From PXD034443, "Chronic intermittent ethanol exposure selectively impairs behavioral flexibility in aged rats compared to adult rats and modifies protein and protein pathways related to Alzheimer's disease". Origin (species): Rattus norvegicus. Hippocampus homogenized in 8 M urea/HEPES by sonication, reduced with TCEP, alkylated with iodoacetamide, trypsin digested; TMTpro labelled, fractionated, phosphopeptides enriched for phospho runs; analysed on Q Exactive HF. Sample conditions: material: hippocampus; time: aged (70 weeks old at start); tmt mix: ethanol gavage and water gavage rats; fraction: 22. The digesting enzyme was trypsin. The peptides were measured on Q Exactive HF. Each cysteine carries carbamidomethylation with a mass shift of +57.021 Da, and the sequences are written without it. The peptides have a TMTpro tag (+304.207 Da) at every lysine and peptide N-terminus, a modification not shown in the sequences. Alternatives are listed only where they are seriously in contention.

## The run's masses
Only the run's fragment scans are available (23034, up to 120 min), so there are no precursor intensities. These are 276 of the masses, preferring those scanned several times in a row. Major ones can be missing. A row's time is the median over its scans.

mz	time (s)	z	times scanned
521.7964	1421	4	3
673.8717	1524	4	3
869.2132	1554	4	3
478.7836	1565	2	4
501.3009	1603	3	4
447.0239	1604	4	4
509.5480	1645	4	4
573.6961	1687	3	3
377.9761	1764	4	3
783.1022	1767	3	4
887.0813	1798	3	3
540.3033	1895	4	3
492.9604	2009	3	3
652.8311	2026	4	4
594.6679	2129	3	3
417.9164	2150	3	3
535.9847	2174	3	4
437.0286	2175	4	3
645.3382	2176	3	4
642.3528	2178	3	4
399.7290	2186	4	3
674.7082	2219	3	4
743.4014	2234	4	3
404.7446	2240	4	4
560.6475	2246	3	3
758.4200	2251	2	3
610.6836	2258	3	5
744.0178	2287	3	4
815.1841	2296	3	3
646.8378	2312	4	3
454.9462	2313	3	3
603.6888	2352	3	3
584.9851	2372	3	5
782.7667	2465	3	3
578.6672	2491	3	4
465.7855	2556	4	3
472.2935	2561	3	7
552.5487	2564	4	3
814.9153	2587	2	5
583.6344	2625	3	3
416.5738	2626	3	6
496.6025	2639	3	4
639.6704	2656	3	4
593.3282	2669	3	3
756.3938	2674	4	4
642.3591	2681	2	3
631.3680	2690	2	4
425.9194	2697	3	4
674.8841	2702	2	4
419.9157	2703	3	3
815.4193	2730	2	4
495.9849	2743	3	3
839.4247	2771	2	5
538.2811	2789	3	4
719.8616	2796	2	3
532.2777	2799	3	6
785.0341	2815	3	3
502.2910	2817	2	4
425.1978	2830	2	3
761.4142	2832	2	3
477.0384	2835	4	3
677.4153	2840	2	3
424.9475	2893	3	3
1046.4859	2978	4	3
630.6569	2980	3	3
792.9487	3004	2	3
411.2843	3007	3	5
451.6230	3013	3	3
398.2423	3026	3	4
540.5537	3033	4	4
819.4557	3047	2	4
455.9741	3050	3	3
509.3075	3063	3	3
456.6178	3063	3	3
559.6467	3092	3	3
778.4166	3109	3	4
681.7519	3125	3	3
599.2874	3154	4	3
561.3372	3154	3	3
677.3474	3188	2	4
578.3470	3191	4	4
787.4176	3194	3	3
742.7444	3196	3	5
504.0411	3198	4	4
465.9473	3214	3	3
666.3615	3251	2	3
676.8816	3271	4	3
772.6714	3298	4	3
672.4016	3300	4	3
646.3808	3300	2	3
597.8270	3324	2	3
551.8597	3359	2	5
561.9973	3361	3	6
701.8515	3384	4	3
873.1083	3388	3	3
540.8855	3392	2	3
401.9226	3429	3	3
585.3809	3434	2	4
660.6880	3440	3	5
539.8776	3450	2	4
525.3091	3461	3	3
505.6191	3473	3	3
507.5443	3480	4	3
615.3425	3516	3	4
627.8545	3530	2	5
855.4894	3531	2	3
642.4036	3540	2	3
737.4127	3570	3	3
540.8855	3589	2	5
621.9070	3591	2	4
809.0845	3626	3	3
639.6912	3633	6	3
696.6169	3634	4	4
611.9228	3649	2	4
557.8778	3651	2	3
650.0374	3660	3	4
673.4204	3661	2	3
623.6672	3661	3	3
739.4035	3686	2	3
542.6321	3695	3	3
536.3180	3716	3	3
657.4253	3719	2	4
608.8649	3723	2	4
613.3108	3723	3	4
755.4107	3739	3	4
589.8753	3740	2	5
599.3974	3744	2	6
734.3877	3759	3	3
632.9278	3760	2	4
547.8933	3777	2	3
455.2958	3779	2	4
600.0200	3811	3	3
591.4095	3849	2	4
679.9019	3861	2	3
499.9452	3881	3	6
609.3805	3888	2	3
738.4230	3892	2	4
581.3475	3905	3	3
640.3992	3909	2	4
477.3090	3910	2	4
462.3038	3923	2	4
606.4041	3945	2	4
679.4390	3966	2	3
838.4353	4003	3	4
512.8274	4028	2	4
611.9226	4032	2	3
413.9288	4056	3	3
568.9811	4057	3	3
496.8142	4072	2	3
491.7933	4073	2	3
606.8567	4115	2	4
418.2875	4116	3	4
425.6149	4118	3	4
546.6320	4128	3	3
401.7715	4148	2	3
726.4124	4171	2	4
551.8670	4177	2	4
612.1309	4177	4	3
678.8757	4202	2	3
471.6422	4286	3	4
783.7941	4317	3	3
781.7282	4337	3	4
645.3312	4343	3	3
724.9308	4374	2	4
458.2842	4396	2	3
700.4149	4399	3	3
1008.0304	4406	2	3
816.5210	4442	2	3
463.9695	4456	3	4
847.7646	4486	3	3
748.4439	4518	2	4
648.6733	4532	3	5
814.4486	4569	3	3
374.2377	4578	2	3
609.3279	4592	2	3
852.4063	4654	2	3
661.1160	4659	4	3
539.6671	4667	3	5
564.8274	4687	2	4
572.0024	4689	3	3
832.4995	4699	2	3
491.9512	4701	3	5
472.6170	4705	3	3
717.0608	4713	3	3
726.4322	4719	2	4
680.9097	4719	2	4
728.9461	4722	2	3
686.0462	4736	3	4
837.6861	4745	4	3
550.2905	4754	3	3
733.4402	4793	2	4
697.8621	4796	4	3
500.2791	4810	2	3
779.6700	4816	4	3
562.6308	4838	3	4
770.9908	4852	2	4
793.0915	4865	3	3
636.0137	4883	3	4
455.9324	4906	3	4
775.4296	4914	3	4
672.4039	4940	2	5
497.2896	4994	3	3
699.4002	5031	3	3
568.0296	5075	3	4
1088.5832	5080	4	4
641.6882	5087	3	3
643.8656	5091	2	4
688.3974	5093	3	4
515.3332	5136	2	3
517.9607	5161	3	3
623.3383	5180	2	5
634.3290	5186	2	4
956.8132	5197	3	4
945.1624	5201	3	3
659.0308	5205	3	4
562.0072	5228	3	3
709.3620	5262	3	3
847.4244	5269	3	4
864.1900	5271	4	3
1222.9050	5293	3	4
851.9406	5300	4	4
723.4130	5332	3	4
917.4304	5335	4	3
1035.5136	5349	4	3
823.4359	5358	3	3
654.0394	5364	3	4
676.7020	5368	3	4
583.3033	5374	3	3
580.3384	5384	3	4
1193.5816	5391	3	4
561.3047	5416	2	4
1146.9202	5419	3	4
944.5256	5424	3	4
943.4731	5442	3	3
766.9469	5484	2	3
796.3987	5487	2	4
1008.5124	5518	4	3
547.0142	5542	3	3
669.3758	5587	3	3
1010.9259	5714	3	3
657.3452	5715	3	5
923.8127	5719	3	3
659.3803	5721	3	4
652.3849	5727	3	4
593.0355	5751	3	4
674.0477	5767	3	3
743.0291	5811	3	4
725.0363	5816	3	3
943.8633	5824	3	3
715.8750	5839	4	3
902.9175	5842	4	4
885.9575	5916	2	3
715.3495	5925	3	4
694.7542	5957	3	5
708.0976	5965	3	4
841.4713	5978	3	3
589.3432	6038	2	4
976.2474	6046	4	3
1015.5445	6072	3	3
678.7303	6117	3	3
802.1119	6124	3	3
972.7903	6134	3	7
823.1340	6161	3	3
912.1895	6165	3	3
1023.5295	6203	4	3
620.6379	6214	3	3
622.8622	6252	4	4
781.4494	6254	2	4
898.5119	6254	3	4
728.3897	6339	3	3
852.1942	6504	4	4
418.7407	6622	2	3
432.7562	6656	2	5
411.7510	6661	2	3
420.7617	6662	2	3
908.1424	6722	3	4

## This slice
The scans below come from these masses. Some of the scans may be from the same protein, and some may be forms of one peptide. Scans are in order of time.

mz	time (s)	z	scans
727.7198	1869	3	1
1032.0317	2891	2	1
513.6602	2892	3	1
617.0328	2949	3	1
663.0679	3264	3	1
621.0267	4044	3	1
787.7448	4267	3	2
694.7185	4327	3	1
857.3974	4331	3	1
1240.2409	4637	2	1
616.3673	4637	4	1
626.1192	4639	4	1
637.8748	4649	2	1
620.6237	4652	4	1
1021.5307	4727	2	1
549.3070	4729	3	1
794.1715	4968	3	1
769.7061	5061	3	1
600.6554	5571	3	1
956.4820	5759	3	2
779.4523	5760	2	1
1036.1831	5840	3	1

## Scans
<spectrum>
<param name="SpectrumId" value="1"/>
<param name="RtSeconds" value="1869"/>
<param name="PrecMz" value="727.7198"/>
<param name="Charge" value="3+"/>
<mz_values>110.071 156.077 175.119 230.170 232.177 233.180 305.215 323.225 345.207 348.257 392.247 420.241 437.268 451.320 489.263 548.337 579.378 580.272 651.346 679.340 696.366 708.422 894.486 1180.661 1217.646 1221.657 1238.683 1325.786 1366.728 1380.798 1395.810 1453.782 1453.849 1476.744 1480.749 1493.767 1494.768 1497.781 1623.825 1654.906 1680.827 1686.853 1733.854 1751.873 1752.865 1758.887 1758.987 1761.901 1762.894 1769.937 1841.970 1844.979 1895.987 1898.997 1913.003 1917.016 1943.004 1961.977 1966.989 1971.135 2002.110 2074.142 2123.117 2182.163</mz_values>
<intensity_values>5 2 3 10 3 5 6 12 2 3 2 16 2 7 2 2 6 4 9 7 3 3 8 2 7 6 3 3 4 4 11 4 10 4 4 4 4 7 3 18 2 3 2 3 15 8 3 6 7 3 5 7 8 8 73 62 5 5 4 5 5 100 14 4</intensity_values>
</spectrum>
Putative peptide: no confident match

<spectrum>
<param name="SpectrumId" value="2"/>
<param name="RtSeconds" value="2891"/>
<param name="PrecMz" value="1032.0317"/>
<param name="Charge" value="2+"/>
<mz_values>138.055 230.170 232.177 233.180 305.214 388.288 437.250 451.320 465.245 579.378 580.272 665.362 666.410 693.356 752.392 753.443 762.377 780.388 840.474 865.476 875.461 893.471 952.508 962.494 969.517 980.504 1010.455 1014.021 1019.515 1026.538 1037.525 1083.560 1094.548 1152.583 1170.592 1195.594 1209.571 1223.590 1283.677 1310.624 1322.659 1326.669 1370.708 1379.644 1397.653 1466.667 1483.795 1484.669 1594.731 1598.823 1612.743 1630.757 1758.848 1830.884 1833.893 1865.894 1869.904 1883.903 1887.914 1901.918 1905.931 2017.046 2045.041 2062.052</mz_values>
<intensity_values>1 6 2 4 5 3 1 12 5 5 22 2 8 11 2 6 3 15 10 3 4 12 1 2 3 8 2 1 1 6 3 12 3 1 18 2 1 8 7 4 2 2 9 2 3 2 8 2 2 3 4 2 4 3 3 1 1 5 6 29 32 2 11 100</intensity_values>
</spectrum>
Putative peptide: CDLSLSGGESSSQK (99%)
Marked peaks: 305.214 [whole tag]; 437.250 [a1]; 451.320 [y1]; 465.245 [b1]; 579.378 [y2]; 580.272 [b2]; 665.362 [a3]; 666.410 [y3]; 693.356 [b3]; 752.392 [a4]; 753.443 [y4]; 762.377 [b4-H2O]; 780.388 [b4]; 840.474 [y5]; 865.476 [a5]; 875.461 [b5-H2O]; 893.471 [b5]; 952.508 [a6]; 962.494 [b6-H2O]; 969.517 [y6]; 980.504 [b6]; 1019.515 [b7-H2O]; 1026.538 [y7]; 1037.525 [b7]; 1083.560 [y8]; 1094.548 [b8]; 1152.583 [y9-H2O]; 1170.592 [y9]; 1195.594 [a9]; 1223.590 [b9]; 1283.677 [y10]; 1310.624 [b10]; 1370.708 [y11]; 1379.644 [b11-H2O]; 1397.653 [b11]; 1466.667 [b12-H2O]; 1483.795 [y12]; 1594.731 [b13-H2O]; 1598.823 [y13]; 1612.743 [b13]

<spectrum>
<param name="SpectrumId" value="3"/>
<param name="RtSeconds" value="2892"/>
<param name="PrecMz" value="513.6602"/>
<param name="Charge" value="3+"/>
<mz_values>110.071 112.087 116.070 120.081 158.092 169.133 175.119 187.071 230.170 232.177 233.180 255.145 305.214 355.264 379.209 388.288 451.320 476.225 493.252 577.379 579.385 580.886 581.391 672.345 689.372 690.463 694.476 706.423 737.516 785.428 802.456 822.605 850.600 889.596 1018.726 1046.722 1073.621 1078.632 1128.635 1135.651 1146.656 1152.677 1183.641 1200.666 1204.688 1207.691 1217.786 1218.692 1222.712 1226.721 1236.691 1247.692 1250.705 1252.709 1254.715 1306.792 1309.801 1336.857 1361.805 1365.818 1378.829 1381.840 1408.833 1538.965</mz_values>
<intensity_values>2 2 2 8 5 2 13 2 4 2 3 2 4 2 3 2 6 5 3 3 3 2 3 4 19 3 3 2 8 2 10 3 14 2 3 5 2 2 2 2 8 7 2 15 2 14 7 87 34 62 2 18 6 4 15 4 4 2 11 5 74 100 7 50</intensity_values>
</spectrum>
Putative peptide: KLPVNGFR (99%)
Marked peaks: 112.087 [immonium R-NH3]; 120.081 [immonium F]; 158.092 [y1-NH3]; 175.119 [y1]; 305.214 [whole tag]; 379.209 [y3]; 476.225 [y4-NH3]; 493.252 [y4]; 580.886 [b5++]; 672.345 [y6-NH3]; 689.372 [y6]; 737.516 [b1]; 785.428 [y7-NH3]; 802.456 [y7]; 822.605 [a2]; 850.600 [b2]; 1018.726 [a4]; 1046.722 [b4]; 1217.786 [b6]; 1538.965 [precursor]

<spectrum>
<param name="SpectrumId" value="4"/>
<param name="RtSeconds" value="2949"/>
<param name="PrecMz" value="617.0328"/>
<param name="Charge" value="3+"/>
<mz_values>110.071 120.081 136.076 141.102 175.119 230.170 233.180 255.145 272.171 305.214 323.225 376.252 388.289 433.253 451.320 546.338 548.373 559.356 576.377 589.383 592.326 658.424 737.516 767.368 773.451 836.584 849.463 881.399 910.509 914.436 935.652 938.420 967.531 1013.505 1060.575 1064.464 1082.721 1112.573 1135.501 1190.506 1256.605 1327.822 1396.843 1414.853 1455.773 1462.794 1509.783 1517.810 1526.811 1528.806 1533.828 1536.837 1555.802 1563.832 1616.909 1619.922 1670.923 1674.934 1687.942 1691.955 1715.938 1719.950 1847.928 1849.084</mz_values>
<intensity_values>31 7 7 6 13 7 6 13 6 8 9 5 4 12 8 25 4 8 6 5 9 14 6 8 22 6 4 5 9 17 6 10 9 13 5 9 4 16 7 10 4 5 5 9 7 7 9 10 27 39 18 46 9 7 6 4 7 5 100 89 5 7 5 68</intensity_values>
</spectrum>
Putative peptide: KVVFSTGSYPR (99%)
Marked peaks: 120.081 [immonium F]; 136.076 [immonium Y]; 175.119 [y1]; 255.145 [y2-NH3]; 272.171 [y2]; 305.214 [whole tag]; 576.377 [b5-H2O++]; 737.516 [b1]; 767.368 [y7]; 836.584 [b2]; 914.436 [y8]; 935.652 [b3]; 1013.505 [y9]; 1082.721 [b4]; 1112.573 [y10]; 1327.822 [b7]; 1396.843 [b8-H2O]; 1414.853 [b8]; 1849.084 [precursor]

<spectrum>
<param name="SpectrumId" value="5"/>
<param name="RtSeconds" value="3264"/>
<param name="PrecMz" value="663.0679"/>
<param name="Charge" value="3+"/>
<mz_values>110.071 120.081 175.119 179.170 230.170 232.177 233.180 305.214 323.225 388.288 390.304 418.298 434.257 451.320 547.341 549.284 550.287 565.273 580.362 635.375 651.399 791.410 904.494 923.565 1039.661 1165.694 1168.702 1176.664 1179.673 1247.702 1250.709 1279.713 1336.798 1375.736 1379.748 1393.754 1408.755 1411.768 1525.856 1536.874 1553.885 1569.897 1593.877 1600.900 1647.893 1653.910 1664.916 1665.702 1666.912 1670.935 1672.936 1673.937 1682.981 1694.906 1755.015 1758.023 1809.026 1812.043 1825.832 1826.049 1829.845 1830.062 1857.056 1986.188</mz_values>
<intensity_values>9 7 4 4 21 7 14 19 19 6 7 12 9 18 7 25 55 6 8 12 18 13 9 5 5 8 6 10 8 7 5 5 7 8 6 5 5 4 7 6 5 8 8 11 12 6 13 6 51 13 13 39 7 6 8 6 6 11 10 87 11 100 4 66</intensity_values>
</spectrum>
Putative peptide: IEDELKAEK (90%)
Marked peaks: 305.214 [whole tag]; 390.304 [a1]; 418.298 [b1]; 451.320 [y1]; 547.341 [b2]; 580.362 [y2]; 651.399 [y3]; 791.410 [b4]; 904.494 [b5]; 1336.798 [b6]; 1536.874 [b8]; 1569.897 [y8]

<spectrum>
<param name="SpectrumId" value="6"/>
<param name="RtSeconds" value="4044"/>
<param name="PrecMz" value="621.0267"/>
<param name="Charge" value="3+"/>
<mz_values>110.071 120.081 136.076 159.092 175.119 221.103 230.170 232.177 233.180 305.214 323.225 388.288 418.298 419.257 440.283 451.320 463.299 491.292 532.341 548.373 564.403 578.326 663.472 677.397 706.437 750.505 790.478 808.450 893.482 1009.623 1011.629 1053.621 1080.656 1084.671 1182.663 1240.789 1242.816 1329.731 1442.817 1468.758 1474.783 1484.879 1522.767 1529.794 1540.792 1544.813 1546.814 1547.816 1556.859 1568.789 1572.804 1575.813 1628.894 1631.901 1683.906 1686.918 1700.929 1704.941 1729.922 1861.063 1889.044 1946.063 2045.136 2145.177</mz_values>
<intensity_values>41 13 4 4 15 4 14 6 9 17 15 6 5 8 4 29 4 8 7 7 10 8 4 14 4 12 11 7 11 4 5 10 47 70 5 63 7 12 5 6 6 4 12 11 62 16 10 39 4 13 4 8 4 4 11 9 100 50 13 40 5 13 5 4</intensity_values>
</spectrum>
Putative peptide: NIFEKPFMAR (90%)
Marked peaks: 120.081 [immonium F]; 175.119 [y1]; 305.214 [whole tag]; 419.257 [b1]; 532.341 [b2]; 808.450 [b4]; 1053.621 [y6]; 1182.663 [y7]; 1329.731 [y8]; 1442.817 [y9]; 1484.879 [b7]; 1861.063 [precursor]

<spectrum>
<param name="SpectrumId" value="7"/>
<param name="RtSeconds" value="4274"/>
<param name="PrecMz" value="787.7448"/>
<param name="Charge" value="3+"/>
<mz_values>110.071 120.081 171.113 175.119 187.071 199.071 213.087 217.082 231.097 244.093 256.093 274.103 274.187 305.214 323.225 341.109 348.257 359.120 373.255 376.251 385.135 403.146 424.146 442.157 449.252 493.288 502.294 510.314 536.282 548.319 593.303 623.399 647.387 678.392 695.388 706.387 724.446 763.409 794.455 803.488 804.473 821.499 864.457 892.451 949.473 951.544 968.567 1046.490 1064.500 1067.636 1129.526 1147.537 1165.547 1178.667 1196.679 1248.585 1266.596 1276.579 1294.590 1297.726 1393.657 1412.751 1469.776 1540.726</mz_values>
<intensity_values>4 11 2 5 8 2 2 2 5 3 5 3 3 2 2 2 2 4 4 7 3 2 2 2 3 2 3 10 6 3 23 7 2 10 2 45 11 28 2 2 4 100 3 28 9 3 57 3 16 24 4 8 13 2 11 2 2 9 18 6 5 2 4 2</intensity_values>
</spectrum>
Putative peptide: ACGLGEGDTEVFPTLHVVR (99%)
Marked peaks: 110.071 [immonium H]; 120.081 [immonium F]; 171.113 [internal GL]; 175.119 [y1]; 187.071 [internal GE]; 199.071 [internal DT-H2O]; 213.087 [internal TE-H2O]; 217.082 [internal DT]; 231.097 [internal TE]; 244.093 [internal GEG]; 256.093 [internal GDT-H2O]; 274.103 [internal GDT]; 274.187 [y2]; 305.214 [whole tag]; 348.257 [a1]; 359.120 [internal GEGD]; 373.255 [y3]; 376.251 [b1]; 403.146 [internal EGDT]; 449.252 [internal PTLH]; 493.288 [y4-NH3]; 510.314 [y4]; 536.282 [b2]; 548.319 [internal PTLHV]; 593.303 [b3]; 623.399 [y5]; 647.387 [internal PTLHVV]; 678.392 [a4]; 706.387 [b4]; 724.446 [y6]; 763.409 [b5]; 803.488 [y7-H2O]; 804.473 [y7-NH3]; 821.499 [y7]; 864.457 [a6]; 892.451 [b6]; 949.473 [b7]; 951.544 [y8-NH3]; 968.567 [y8]; 1046.490 [b8-H2O]; 1064.500 [b8]; 1067.636 [y9]; 1147.537 [b9-H2O]; 1165.547 [b9]; 1178.667 [y10-H2O]; 1196.679 [y10]; 1266.596 [a10]; 1276.579 [b10-H2O]; 1294.590 [b10]; 1297.726 [y11]; 1393.657 [b11]; 1412.751 [y12]; 1469.776 [y13]; 1540.726 [b12]

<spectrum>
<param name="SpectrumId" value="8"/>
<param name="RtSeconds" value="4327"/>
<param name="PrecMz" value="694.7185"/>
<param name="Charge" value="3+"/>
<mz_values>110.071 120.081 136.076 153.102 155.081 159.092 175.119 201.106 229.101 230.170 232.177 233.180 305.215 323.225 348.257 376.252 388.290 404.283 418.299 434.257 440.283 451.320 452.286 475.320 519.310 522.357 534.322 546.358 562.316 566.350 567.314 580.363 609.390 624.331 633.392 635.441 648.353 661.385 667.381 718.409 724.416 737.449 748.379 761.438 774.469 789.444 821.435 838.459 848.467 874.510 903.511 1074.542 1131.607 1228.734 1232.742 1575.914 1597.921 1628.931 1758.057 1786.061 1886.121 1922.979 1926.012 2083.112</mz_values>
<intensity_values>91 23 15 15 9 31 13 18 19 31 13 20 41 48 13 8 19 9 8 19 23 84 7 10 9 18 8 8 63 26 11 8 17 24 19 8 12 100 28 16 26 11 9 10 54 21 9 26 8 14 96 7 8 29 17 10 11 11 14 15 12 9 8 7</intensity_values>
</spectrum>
Putative peptide: EQVLEPMLNGTDK (99%)
Marked peaks: 201.106 [internal PM-CO]; 229.101 [internal PM]; 305.215 [whole tag]; 434.257 [b1]; 451.320 [y1]; 534.322 [a2]; 562.316 [b2]; 566.350 [y2]; 633.392 [a3]; 661.385 [b3]; 724.416 [y4]; 774.469 [b4]; 821.435 [y5-NH3]; 838.459 [y5]; 903.511 [b5]; 1131.607 [b7]

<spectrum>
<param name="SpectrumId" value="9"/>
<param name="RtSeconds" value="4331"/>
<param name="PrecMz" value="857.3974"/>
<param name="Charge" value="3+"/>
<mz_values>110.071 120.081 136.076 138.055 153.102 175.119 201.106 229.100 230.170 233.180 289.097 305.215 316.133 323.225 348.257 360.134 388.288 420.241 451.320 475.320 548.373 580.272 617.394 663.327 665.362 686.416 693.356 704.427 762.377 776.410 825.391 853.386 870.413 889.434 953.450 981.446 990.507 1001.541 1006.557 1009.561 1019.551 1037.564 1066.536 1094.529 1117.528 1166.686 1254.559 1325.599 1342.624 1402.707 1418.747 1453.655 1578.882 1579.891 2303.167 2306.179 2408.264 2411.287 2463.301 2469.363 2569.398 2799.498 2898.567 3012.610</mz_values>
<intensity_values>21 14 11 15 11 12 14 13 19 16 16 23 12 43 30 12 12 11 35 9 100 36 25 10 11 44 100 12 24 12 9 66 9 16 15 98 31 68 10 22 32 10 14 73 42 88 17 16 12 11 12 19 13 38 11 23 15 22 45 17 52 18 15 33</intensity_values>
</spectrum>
Putative peptide: DCLCQLCAQPMSSS[+79.9663]PK (95%)
Marked peaks: 201.106 [internal PM-CO]; 229.100 [internal PM]; 289.097 [internal CQ]; 305.215 [whole tag]; 316.133 [internal PMS]; 360.134 [internal CAQ]; 420.241 [b1]; 451.320 [y1]; 548.373 [y2]; 580.272 [b2]; 617.394 [y3-H3PO4]; 665.362 [a3]; 693.356 [b3]; 704.427 [y4-H3PO4]; 825.391 [a4]; 853.386 [b4]; 889.434 [y5]; 953.450 [a5]; 981.446 [b5]; 1019.551 [y7-H3PO4]; 1066.536 [a6]; 1094.529 [b6]; 1117.528 [y7]; 1254.559 [b7]; 1325.599 [b8]; 1453.655 [b9]

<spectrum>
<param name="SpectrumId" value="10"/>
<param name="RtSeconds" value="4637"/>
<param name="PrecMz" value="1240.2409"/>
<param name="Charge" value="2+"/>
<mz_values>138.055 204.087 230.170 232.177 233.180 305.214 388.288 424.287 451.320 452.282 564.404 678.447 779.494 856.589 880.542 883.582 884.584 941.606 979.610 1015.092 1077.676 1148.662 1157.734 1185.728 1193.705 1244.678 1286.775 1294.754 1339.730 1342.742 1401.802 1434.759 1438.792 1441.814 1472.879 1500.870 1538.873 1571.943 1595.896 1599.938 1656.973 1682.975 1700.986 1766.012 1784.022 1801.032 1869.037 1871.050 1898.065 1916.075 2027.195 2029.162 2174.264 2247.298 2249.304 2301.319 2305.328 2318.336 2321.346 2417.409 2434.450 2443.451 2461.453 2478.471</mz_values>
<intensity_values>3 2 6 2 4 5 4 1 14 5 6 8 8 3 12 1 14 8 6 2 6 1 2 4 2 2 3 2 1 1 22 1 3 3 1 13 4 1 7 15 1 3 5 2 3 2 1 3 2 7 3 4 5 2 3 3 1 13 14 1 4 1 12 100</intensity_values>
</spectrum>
Putative peptide: FKGPFTDVVTTNLK (99%)
Marked peaks: 305.214 [whole tag]; 424.287 [a1]; 451.320 [y1]; 452.282 [b1]; 564.404 [y2]; 678.447 [y3]; 779.494 [y4]; 856.589 [a2]; 880.542 [y5]; 884.584 [b2]; 941.606 [b3]; 979.610 [y6]; 1015.092 [b13++]; 1157.734 [a5]; 1185.728 [b5]; 1193.705 [y8]; 1286.775 [b6]; 1294.754 [y9]; 1401.802 [b7]; 1441.814 [y10]; 1472.879 [a8]; 1500.870 [b8]; 1538.873 [y11]; 1571.943 [a9]; 1595.896 [y12]; 1599.938 [b9]; 1682.975 [b10-H2O]; 1700.986 [b10]; 1784.022 [b11-H2O]; 1898.065 [b12-H2O]; 1916.075 [b12]; 2029.162 [b13]

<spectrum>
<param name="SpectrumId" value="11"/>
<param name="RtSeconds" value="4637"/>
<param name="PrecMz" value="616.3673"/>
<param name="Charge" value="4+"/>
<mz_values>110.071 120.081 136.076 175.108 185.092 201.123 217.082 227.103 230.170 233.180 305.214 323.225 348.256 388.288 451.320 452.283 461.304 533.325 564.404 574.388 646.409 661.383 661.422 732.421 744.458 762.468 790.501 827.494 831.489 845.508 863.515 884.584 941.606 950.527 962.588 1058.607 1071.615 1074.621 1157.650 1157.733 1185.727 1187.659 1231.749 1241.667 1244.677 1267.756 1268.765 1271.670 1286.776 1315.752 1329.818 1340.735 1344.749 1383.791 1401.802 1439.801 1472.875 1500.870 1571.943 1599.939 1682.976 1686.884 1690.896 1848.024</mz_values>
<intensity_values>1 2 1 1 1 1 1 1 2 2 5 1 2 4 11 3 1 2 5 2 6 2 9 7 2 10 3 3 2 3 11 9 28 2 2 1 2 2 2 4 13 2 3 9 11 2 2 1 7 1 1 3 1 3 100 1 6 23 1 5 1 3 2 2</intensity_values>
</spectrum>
Compared with scan 10, this peptide measures about 17.03 Da lighter. The peaks in common include scan 10's b3, b5, b6, b7, b8, b9, y1 and y2. Moved by the same mass: that scan's y3 to 661.422, y4 to 762.468, y5 to 863.515, y6 to 962.588.
Putative peptide: FKGPFTDVVTTN[-17.0265]LK (75%)
Marked peaks: 120.081 [immonium F]; 201.123 [internal VT]; 217.082 [internal TD]; 305.214 [whole tag]; 451.320 [y1]; 452.283 [b1]; 564.404 [y2]; 661.422 [y3]; 744.458 [y4-H2O]; 762.468 [y4]; 845.508 [y5-H2O]; 863.515 [y5]; 884.584 [b2]; 941.606 [b3]; 962.588 [y6]; 1157.733 [a5]; 1185.727 [b5]; 1268.765 [b6-H2O]; 1286.776 [b6]; 1383.791 [b7-H2O]; 1401.802 [b7]; 1472.875 [a8]; 1500.870 [b8]; 1571.943 [a9]; 1599.939 [b9]; 1682.976 [b10-H2O]

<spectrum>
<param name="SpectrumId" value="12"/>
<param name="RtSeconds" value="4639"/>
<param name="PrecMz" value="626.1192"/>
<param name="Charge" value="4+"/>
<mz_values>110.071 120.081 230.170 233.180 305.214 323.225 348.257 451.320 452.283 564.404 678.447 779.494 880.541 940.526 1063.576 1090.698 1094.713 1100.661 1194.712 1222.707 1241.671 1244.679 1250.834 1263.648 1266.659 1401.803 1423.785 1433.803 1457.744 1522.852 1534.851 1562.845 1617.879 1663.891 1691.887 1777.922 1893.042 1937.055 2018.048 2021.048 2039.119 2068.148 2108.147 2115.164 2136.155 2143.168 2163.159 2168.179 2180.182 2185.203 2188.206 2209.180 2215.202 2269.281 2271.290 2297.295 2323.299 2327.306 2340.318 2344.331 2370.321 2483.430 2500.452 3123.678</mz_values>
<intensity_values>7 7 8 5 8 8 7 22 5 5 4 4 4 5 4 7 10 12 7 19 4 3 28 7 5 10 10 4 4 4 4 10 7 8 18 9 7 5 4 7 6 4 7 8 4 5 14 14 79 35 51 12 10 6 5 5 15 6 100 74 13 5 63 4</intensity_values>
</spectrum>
Putative peptide: FKGPFTDVVTTNLK with a sodium ion in place of a proton (+21.982 Da); the site is not settled (40%)
Marked peaks: 120.081 [immonium F]; 305.214 [whole tag]; 451.320 [y1]; 452.283 [b1]; 564.404 [y2]; 678.447 [y3]; 779.494 [y4]; 880.541 [y5]; 1423.785 [b7]; 1522.852 [b8]; 1617.879 [y12]

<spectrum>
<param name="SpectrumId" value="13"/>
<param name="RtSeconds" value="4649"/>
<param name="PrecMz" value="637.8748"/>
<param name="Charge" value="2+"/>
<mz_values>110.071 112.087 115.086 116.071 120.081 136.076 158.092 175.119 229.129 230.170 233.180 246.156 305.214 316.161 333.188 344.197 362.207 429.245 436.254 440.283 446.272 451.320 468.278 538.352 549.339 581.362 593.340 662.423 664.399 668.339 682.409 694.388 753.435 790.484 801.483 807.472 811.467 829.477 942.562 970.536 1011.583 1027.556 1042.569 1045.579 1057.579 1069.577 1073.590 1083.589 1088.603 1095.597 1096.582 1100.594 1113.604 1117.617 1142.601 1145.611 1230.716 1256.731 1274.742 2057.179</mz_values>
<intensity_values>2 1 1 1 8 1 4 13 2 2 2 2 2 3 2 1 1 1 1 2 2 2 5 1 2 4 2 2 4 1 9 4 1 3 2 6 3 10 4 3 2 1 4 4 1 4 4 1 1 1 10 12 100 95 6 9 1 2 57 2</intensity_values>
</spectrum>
Putative peptide: YLTFLSAR (99%)
Marked peaks: 112.087 [immonium R-NH3]; 120.081 [immonium F]; 136.076 [immonium Y]; 158.092 [y1-NH3]; 175.119 [y1]; 229.129 [y2-NH3]; 246.156 [y2]; 305.214 [whole tag]; 316.161 [y3-NH3]; 333.188 [y3]; 344.197 [internal LTF-H2O]; 362.207 [internal LTF]; 429.245 [y4-NH3]; 440.283 [a1]; 446.272 [y4]; 468.278 [b1]; 581.362 [b2]; 593.340 [y5]; 664.399 [b3-H2O]; 682.409 [b3]; 694.388 [y6]; 801.483 [a4]; 807.472 [y7]; 811.467 [b4-H2O]; 829.477 [b4]; 942.562 [b5]; 1011.583 [b6-H2O]; 1274.742 [precursor]

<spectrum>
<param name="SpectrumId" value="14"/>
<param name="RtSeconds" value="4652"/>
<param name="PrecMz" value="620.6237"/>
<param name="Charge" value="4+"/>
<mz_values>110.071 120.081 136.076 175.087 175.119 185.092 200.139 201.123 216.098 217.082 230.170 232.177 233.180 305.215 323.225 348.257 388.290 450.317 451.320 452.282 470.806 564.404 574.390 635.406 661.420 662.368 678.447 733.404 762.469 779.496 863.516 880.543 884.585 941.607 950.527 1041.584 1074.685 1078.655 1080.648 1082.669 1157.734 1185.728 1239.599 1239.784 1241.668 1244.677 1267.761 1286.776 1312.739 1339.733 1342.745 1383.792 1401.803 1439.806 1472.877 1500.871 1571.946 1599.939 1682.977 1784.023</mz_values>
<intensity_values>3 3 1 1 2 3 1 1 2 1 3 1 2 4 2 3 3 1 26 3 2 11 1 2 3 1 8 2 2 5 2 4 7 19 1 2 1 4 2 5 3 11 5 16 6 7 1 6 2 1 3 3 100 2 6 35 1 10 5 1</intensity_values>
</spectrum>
Same neutral mass as scan 10, in a different charge state and at about the same time. Shared peaks include scan 10's b7, b8, b9, y1, y2, y3, y4 and y5.
Putative peptide: FKGPFTDVVTTNLK (99%)
Marked peaks: 120.081 [immonium F]; 201.123 [internal VT]; 216.098 [internal TN]; 217.082 [internal TD]; 305.215 [whole tag]; 451.320 [y1]; 452.282 [b1]; 564.404 [y2]; 661.420 [y3-NH3]; 678.447 [y3]; 762.469 [y4-NH3]; 779.496 [y4]; 863.516 [y5-NH3]; 880.543 [y5]; 884.585 [b2]; 941.607 [b3]; 1157.734 [a5]; 1185.728 [b5]; 1286.776 [b6]; 1383.792 [b7-H2O]; 1401.803 [b7]; 1472.877 [a8]; 1500.871 [b8]; 1571.946 [a9]; 1599.939 [b9]; 1682.977 [b10-H2O]; 1784.023 [b11-H2O]

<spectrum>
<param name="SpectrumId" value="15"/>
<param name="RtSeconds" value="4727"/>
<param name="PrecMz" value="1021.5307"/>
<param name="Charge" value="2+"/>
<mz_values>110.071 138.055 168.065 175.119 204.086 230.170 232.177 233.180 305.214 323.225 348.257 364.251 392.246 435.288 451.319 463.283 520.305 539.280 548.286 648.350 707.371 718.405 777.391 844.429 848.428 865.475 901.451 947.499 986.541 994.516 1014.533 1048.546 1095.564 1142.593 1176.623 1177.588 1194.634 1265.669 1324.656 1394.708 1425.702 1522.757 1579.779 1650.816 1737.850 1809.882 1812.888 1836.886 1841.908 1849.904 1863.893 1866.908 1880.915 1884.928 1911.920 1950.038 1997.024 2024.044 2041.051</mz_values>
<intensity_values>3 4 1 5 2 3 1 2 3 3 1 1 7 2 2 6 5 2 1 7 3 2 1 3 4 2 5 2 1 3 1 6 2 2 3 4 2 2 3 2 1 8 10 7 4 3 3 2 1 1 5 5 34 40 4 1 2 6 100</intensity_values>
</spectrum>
Putative peptide: SAGPTFETVAESCLLR (99%)
Marked peaks: 175.119 [y1]; 305.214 [whole tag]; 364.251 [a1]; 392.246 [b1]; 435.288 [a2]; 463.283 [b2]; 520.305 [b3]; 648.350 [y5]; 718.405 [b5]; 777.391 [y6]; 848.428 [y7]; 865.475 [b6]; 947.499 [y8]; 994.516 [b7]; 1048.546 [y9]; 1095.564 [b8]; 1176.623 [b9-H2O]; 1177.588 [y10]; 1194.634 [b9]; 1265.669 [b10]; 1324.656 [y11]; 1394.708 [b11]; 1425.702 [y12]; 1522.757 [y13]; 1579.779 [y14]; 1650.816 [y15]

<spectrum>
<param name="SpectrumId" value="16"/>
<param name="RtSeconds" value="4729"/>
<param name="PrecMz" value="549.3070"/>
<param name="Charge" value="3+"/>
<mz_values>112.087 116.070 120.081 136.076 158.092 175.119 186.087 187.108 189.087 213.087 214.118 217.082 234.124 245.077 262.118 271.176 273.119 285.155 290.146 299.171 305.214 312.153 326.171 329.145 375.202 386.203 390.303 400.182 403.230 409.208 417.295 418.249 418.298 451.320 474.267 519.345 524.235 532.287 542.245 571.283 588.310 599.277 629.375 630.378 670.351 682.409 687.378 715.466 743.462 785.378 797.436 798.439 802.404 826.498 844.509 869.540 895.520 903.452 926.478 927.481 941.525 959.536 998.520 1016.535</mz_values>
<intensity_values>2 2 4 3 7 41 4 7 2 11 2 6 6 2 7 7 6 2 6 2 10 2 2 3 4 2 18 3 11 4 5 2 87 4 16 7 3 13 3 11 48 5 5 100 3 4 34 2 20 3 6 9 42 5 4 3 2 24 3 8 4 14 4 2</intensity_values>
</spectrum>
Putative peptide: IPDLTDVNAIDR (99%)
Marked peaks: 112.087 [immonium R-NH3]; 158.092 [y1-NH3]; 175.119 [y1]; 186.087 [internal NA]; 189.087 [internal TD-CO]; 213.087 [internal PD]; 214.118 [internal VN]; 217.082 [internal TD]; 273.119 [y2-NH3]; 285.155 [internal VNA]; 290.146 [y2]; 299.171 [internal NAI]; 305.214 [whole tag]; 326.171 [internal PDL]; 329.145 [internal DVN]; 386.203 [y3-NH3]; 390.303 [a1]; 400.182 [internal DVNA]; 403.230 [y3]; 418.298 [b1]; 474.267 [y4]; 542.245 [internal PDLTD]; 571.283 [y5-NH3]; 588.310 [y5]; 630.378 [b3]; 670.351 [y6-NH3]; 687.378 [y6]; 715.466 [a4]; 743.462 [b4]; 785.378 [y7-NH3]; 802.404 [y7]; 826.498 [b5-H2O]; 844.509 [b5]; 903.452 [y8]; 941.525 [b6-H2O]; 959.536 [b6]; 998.520 [y9-H2O]; 1016.535 [y9]

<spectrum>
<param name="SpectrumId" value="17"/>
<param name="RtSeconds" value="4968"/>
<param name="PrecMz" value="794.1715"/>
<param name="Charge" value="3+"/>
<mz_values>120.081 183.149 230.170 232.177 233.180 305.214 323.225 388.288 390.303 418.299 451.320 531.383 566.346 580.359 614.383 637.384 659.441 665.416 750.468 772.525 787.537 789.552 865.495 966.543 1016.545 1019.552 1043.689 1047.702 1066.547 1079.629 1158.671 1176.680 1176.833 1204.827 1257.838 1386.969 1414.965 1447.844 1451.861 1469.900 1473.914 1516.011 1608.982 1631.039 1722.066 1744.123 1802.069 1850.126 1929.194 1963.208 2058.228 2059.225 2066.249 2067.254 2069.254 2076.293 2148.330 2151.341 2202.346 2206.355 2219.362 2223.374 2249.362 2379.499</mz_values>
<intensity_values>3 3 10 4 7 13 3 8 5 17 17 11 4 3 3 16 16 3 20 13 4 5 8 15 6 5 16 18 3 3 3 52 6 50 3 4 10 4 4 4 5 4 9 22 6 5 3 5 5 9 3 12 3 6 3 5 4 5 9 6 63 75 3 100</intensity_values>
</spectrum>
Putative peptide: LLQLKPITDLGEK (99%)
Marked peaks: 305.214 [whole tag]; 390.303 [a1]; 418.299 [b1]; 451.320 [y1]; 531.383 [b2]; 580.359 [y2]; 637.384 [y3]; 659.441 [b3]; 750.468 [y4]; 772.525 [b4]; 787.537 [internal LQLK]; 865.495 [y5]; 966.543 [y6]; 1079.629 [y7]; 1158.671 [y8-H2O]; 1176.680 [y8]; 1176.833 [a5]; 1204.827 [b5]; 1386.969 [a7]; 1414.965 [b7]; 1516.011 [b8]; 1608.982 [y9]; 1631.039 [b9]; 1722.066 [y10]; 1744.123 [b10]; 1850.126 [y11]; 1963.208 [y12]

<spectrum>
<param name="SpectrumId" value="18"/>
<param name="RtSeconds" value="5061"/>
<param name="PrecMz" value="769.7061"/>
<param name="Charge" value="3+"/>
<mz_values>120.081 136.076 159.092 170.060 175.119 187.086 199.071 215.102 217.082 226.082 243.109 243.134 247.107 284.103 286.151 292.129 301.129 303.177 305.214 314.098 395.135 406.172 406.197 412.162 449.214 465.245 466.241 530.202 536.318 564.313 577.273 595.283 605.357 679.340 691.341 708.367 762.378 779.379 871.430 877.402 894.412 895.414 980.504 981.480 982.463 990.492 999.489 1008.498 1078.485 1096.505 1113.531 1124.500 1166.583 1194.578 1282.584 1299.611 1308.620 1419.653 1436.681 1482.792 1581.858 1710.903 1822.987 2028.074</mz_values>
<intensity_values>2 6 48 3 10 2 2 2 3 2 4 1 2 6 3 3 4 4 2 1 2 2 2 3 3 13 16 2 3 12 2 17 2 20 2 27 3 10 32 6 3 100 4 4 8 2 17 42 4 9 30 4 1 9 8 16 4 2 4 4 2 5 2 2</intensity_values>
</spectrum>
Putative peptide: CVDTDIWNQYLEYQR (99%)
Marked peaks: 136.076 [immonium Y]; 159.092 [immonium W]; 175.119 [y1]; 199.071 [internal DT-H2O]; 215.102 [internal VD]; 217.082 [internal DT]; 243.109 [internal NQ]; 243.134 [internal LE]; 286.151 [y2-NH3]; 292.129 [internal QY]; 301.129 [internal WN]; 303.177 [y2]; 305.214 [whole tag]; 406.172 [internal NQY]; 406.197 [internal YLE]; 449.214 [y3-NH3]; 465.245 [b1]; 466.241 [y3]; 536.318 [a2]; 564.313 [b2]; 577.273 [y4-H2O]; 595.283 [y4]; 679.340 [b3]; 691.341 [y5-NH3]; 708.367 [y5]; 762.378 [b4-H2O]; 871.430 [y6]; 877.402 [b5-H2O]; 895.414 [b5]; 980.504 [a6]; 981.480 [y7-H2O]; 982.463 [y7-NH3]; 990.492 [b6-H2O]; 999.489 [y7]; 1008.498 [b6]; 1096.505 [y8-NH3]; 1113.531 [y8]; 1166.583 [a7]; 1194.578 [b7]; 1282.584 [y9-NH3]; 1299.611 [y9]; 1308.620 [b8]; 1419.653 [b9-NH3]; 1436.681 [b9]

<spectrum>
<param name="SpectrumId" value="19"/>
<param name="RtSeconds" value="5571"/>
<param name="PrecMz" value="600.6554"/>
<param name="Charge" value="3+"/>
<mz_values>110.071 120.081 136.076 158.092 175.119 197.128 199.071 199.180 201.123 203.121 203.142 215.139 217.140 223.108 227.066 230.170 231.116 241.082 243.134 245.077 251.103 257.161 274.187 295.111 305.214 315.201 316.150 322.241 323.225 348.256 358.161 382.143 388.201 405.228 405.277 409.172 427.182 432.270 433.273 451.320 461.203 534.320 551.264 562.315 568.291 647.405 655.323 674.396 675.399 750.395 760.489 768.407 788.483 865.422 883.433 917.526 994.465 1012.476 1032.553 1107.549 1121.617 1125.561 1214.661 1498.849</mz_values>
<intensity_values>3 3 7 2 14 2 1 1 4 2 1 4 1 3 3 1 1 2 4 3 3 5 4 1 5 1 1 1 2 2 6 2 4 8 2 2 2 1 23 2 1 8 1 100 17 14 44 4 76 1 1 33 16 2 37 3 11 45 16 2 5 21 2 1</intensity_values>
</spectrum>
Putative peptide: QEIIEDLSYMVR (99%)
Marked peaks: 136.076 [immonium Y]; 158.092 [y1-NH3]; 175.119 [y1]; 201.123 [internal LS]; 203.121 [internal MV-CO]; 215.139 [internal EI-CO]; 223.108 [internal SY-CO]; 227.066 [internal ED-H2O]; 231.116 [internal MV]; 243.134 [internal EI]; 245.077 [internal ED]; 251.103 [internal SY]; 257.161 [y2-NH3]; 274.187 [y2]; 295.111 [internal YM]; 305.214 [whole tag]; 316.150 [internal DLS]; 358.161 [internal IED]; 382.143 [internal SYM]; 388.201 [y3-NH3]; 405.228 [y3]; 405.277 [a1]; 433.273 [b1]; 534.320 [a2]; 551.264 [y4-NH3]; 562.315 [b2]; 568.291 [y4]; 647.405 [a3]; 655.323 [y5]; 675.399 [b3]; 750.395 [y6-H2O]; 760.489 [a4]; 768.407 [y6]; 788.483 [b4]; 865.422 [y7-H2O]; 883.433 [y7]; 917.526 [b5]; 994.465 [y8-H2O]; 1012.476 [y8]; 1032.553 [b6]; 1107.549 [y9-H2O]; 1125.561 [y9]; 1214.661 [b8-H2O]

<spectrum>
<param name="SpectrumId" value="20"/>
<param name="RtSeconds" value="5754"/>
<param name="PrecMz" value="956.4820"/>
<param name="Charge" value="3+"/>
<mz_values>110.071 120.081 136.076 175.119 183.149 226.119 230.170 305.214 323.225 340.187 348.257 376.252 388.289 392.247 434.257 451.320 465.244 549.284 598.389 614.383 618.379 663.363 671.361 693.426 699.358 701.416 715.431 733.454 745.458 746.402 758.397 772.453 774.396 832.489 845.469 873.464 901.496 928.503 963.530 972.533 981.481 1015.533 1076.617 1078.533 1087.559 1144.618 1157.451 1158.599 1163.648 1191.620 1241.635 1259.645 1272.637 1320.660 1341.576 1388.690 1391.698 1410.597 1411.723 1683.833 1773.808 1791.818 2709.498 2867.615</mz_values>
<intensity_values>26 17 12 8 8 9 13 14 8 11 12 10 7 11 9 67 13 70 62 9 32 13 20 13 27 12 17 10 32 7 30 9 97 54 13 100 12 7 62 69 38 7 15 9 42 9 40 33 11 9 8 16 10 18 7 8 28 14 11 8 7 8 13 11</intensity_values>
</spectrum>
Putative peptide: EDPQVVDATENSN[+0.9840]SIMSFFK (50%); EDPQVVDATEN[+0.9840]SNSIMSFFK (45%)
The site of the modification is ambiguous.
Marked peaks (top candidate): 120.081 [immonium F]; 226.119 [internal PQ]; 305.214 [whole tag]; 434.257 [b1]; 451.320 [y1]; 549.284 [b2]; 598.389 [y2]; 745.458 [y3]; 746.402 [a4]; 774.396 [b4]; 832.489 [y4]; 845.469 [a5]; 873.464 [b5]; 963.530 [y5]; 972.533 [b6]; 1076.617 [y6]; 1087.559 [b7]; 1158.599 [b8]; 1163.648 [y7]; 1241.635 [b9-H2O]; 1259.645 [b9]; 1388.690 [b10]; 1773.808 [b14-H2O]; 1791.818 [b14]

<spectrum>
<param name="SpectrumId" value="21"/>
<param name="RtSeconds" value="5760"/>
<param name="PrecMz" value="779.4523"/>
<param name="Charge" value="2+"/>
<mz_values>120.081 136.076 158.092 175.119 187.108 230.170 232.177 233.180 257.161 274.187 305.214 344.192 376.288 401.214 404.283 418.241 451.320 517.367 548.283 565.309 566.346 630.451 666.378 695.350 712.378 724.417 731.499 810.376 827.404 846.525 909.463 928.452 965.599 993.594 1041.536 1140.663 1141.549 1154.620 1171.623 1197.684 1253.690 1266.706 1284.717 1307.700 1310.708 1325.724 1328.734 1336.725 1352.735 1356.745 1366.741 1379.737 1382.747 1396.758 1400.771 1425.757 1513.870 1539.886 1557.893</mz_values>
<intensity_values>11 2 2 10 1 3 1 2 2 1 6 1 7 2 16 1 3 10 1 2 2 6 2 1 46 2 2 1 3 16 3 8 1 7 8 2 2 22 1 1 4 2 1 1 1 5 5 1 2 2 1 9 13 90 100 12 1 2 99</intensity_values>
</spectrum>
Putative peptide: VLITDFFGSVR (99%)
Marked peaks: 120.081 [immonium F]; 158.092 [y1-NH3]; 175.119 [y1]; 257.161 [y2-NH3]; 274.187 [y2]; 305.214 [whole tag]; 344.192 [y3-NH3]; 376.288 [a1]; 401.214 [y4-NH3]; 404.283 [b1]; 418.241 [y4]; 517.367 [b2]; 548.283 [y5-NH3]; 565.309 [y5]; 630.451 [b3]; 695.350 [y6-NH3]; 712.378 [y6]; 731.499 [b4]; 810.376 [y7-NH3]; 827.404 [y7]; 846.525 [b5]; 928.452 [y8]; 965.599 [a6]; 993.594 [b6]; 1041.536 [y9]; 1140.663 [b7]; 1154.620 [y10]; 1197.684 [b8]; 1266.706 [b9-H2O]; 1284.717 [b9]; 1557.893 [precursor]

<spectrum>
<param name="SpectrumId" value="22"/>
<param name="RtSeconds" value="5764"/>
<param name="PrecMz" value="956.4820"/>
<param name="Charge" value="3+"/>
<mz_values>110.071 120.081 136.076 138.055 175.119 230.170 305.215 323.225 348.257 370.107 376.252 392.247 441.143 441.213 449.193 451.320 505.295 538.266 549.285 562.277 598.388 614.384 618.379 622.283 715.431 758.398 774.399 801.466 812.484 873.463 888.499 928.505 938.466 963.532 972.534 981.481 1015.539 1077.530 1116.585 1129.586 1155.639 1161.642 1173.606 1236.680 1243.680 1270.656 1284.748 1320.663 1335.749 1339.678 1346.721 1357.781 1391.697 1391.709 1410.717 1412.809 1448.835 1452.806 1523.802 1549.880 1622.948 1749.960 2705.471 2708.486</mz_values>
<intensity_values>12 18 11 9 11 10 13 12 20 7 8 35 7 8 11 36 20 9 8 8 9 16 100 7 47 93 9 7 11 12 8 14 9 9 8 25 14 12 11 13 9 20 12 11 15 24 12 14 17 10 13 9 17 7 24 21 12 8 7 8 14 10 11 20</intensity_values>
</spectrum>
Putative peptide: EDPQVVDATEN[+0.9840]SNSIMSFFK (40%); EDPQVVDATENSN[+0.9840]SIMSFFK (35%)
Marked peaks (top candidate): 120.081 [immonium F]; 305.215 [whole tag]; 451.320 [y1]; 549.285 [b2]; 598.388 [y2]; 774.399 [b4]; 873.463 [b5]; 963.532 [y5]; 972.534 [b6]; 1346.721 [y9-H2O]

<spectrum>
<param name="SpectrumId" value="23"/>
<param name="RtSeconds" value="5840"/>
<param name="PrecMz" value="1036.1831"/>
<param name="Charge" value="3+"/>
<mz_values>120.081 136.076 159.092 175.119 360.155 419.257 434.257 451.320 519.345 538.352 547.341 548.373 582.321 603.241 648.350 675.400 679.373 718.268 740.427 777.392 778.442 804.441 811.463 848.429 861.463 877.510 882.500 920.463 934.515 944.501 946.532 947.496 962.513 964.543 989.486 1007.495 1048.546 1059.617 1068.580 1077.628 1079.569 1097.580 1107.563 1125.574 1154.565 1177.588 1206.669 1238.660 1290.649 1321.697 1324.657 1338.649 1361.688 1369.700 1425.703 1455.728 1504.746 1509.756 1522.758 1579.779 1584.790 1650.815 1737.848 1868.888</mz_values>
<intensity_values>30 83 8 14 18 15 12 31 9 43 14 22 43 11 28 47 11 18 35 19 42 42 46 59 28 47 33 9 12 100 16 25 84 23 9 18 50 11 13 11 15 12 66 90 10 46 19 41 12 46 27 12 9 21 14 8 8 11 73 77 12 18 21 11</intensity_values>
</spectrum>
Against scan 15, this peptide measures about 1064.48 Da heavier. Recurring here: that scan's y8, y9, y10, y11, y12, y13, y14 and y15. Moved by the same mass: scan 15's b3 to 1584.790 (b12 here).
Putative peptide: ELQEGTYIMSAGPTFETVAESCLLR (99%)
Marked peaks: 120.081 [immonium F]; 136.076 [immonium Y]; 175.119 [y1]; 434.257 [b1]; 519.345 [a2]; 547.341 [b2]; 648.350 [y5]; 675.400 [b3]; 777.392 [y6]; 804.441 [b4]; 848.429 [y7]; 861.463 [b5]; 934.515 [a6]; 944.501 [b6-H2O]; 947.496 [y8]; 962.513 [b6]; 1048.546 [y9]; 1097.580 [a7]; 1107.563 [b7-H2O]; 1125.574 [b7]; 1177.588 [y10]; 1238.660 [b8]; 1324.657 [y11]; 1369.700 [b9]; 1425.703 [y12]; 1504.746 [y13-H2O]; 1509.756 [b11-H2O]; 1522.758 [y13]; 1579.779 [y14]; 1584.790 [b12]; 1650.815 [y15]; 1737.848 [y16]; 1868.888 [y17]

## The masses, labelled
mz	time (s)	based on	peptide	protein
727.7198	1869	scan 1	no label	-
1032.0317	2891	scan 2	CDLSLSGGESSSQK	Armt1
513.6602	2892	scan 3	KLPVNGFR	Top2b
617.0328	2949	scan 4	KVVFSTGSYPR	Gabrb2
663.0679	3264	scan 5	IEDELKAEK	Lrrfip2
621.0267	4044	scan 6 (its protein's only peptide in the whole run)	NIFEKPFMAR	Mfge8 (rests on one peptide)
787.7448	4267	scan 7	ACGLGEGDTEVFPTLHVVR	Gba2
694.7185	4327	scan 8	EQVLEPMLNGTDK	Top2b
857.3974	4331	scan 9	DCLCQLCAQPMSSS[+79.9663]PK	Ablim1
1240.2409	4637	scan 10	FKGPFTDVVTTNLK	Vapa
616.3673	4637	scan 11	FKGPFTDVVTTN[-17.0265]LK (uncertain)	Vapa, if the peptide is right
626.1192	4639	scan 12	FKGPFTDVVTTNLK + a sodium ion in place of a proton (+21.982 Da) (site open) (only a guess)	Vapa, if the peptide is right
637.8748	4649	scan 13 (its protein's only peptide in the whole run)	YLTFLSAR	Slc44a2 (rests on one peptide)
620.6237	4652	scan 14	FKGPFTDVVTTNLK	Vapa
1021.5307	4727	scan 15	SAGPTFETVAESCLLR	Pnp
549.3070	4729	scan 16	IPDLTDVNAIDR	Gabrb2 (or a close relative)
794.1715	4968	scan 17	LLQLKPITDLGEK	Armt1
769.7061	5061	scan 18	CVDTDIWNQYLEYQR	Armt1
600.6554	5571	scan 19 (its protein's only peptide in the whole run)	QEIIEDLSYMVR	Ago1 (rests on one peptide)
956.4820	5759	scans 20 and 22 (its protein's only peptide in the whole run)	EDPQVVDATENSN[+0.9840]SIMSFFK (site uncertain)	Bcas1 (rests on one peptide)
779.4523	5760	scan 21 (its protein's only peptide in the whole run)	VLITDFFGSVR	Pigk (rests on one peptide)
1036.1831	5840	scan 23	ELQEGTYIMSAGPTFETVAESCLLR	Pnp

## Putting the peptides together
- Scans 2, 17 and 18: 3 peptides of Damage-control phosphatase ARMT1 (Armt1, Q6AYT5). These scans cover residues 82-96, 162-174 and 193-206 of its 439 residues.
- Scans 3 and 8: 2 peptides of DNA topoisomerase 2 (Top2b, A0A8I5Y7L4). These scans cover residues 270-277 and 946-958 of its 1614 residues.
- Scans 4 and 16: 2 peptides of Gamma-aminobutyric acid receptor subunit beta-2 (Gabrb2, P63138). These scans cover residues 221-231 and 440-451 of its 474 residues. 1 of the peptides could also come from a close relative.
- Scans 15 and 23: 2 peptides of Purine nucleoside phosphorylase (Pnp, P85973). These scans cover residues 186-210 of its 289 residues.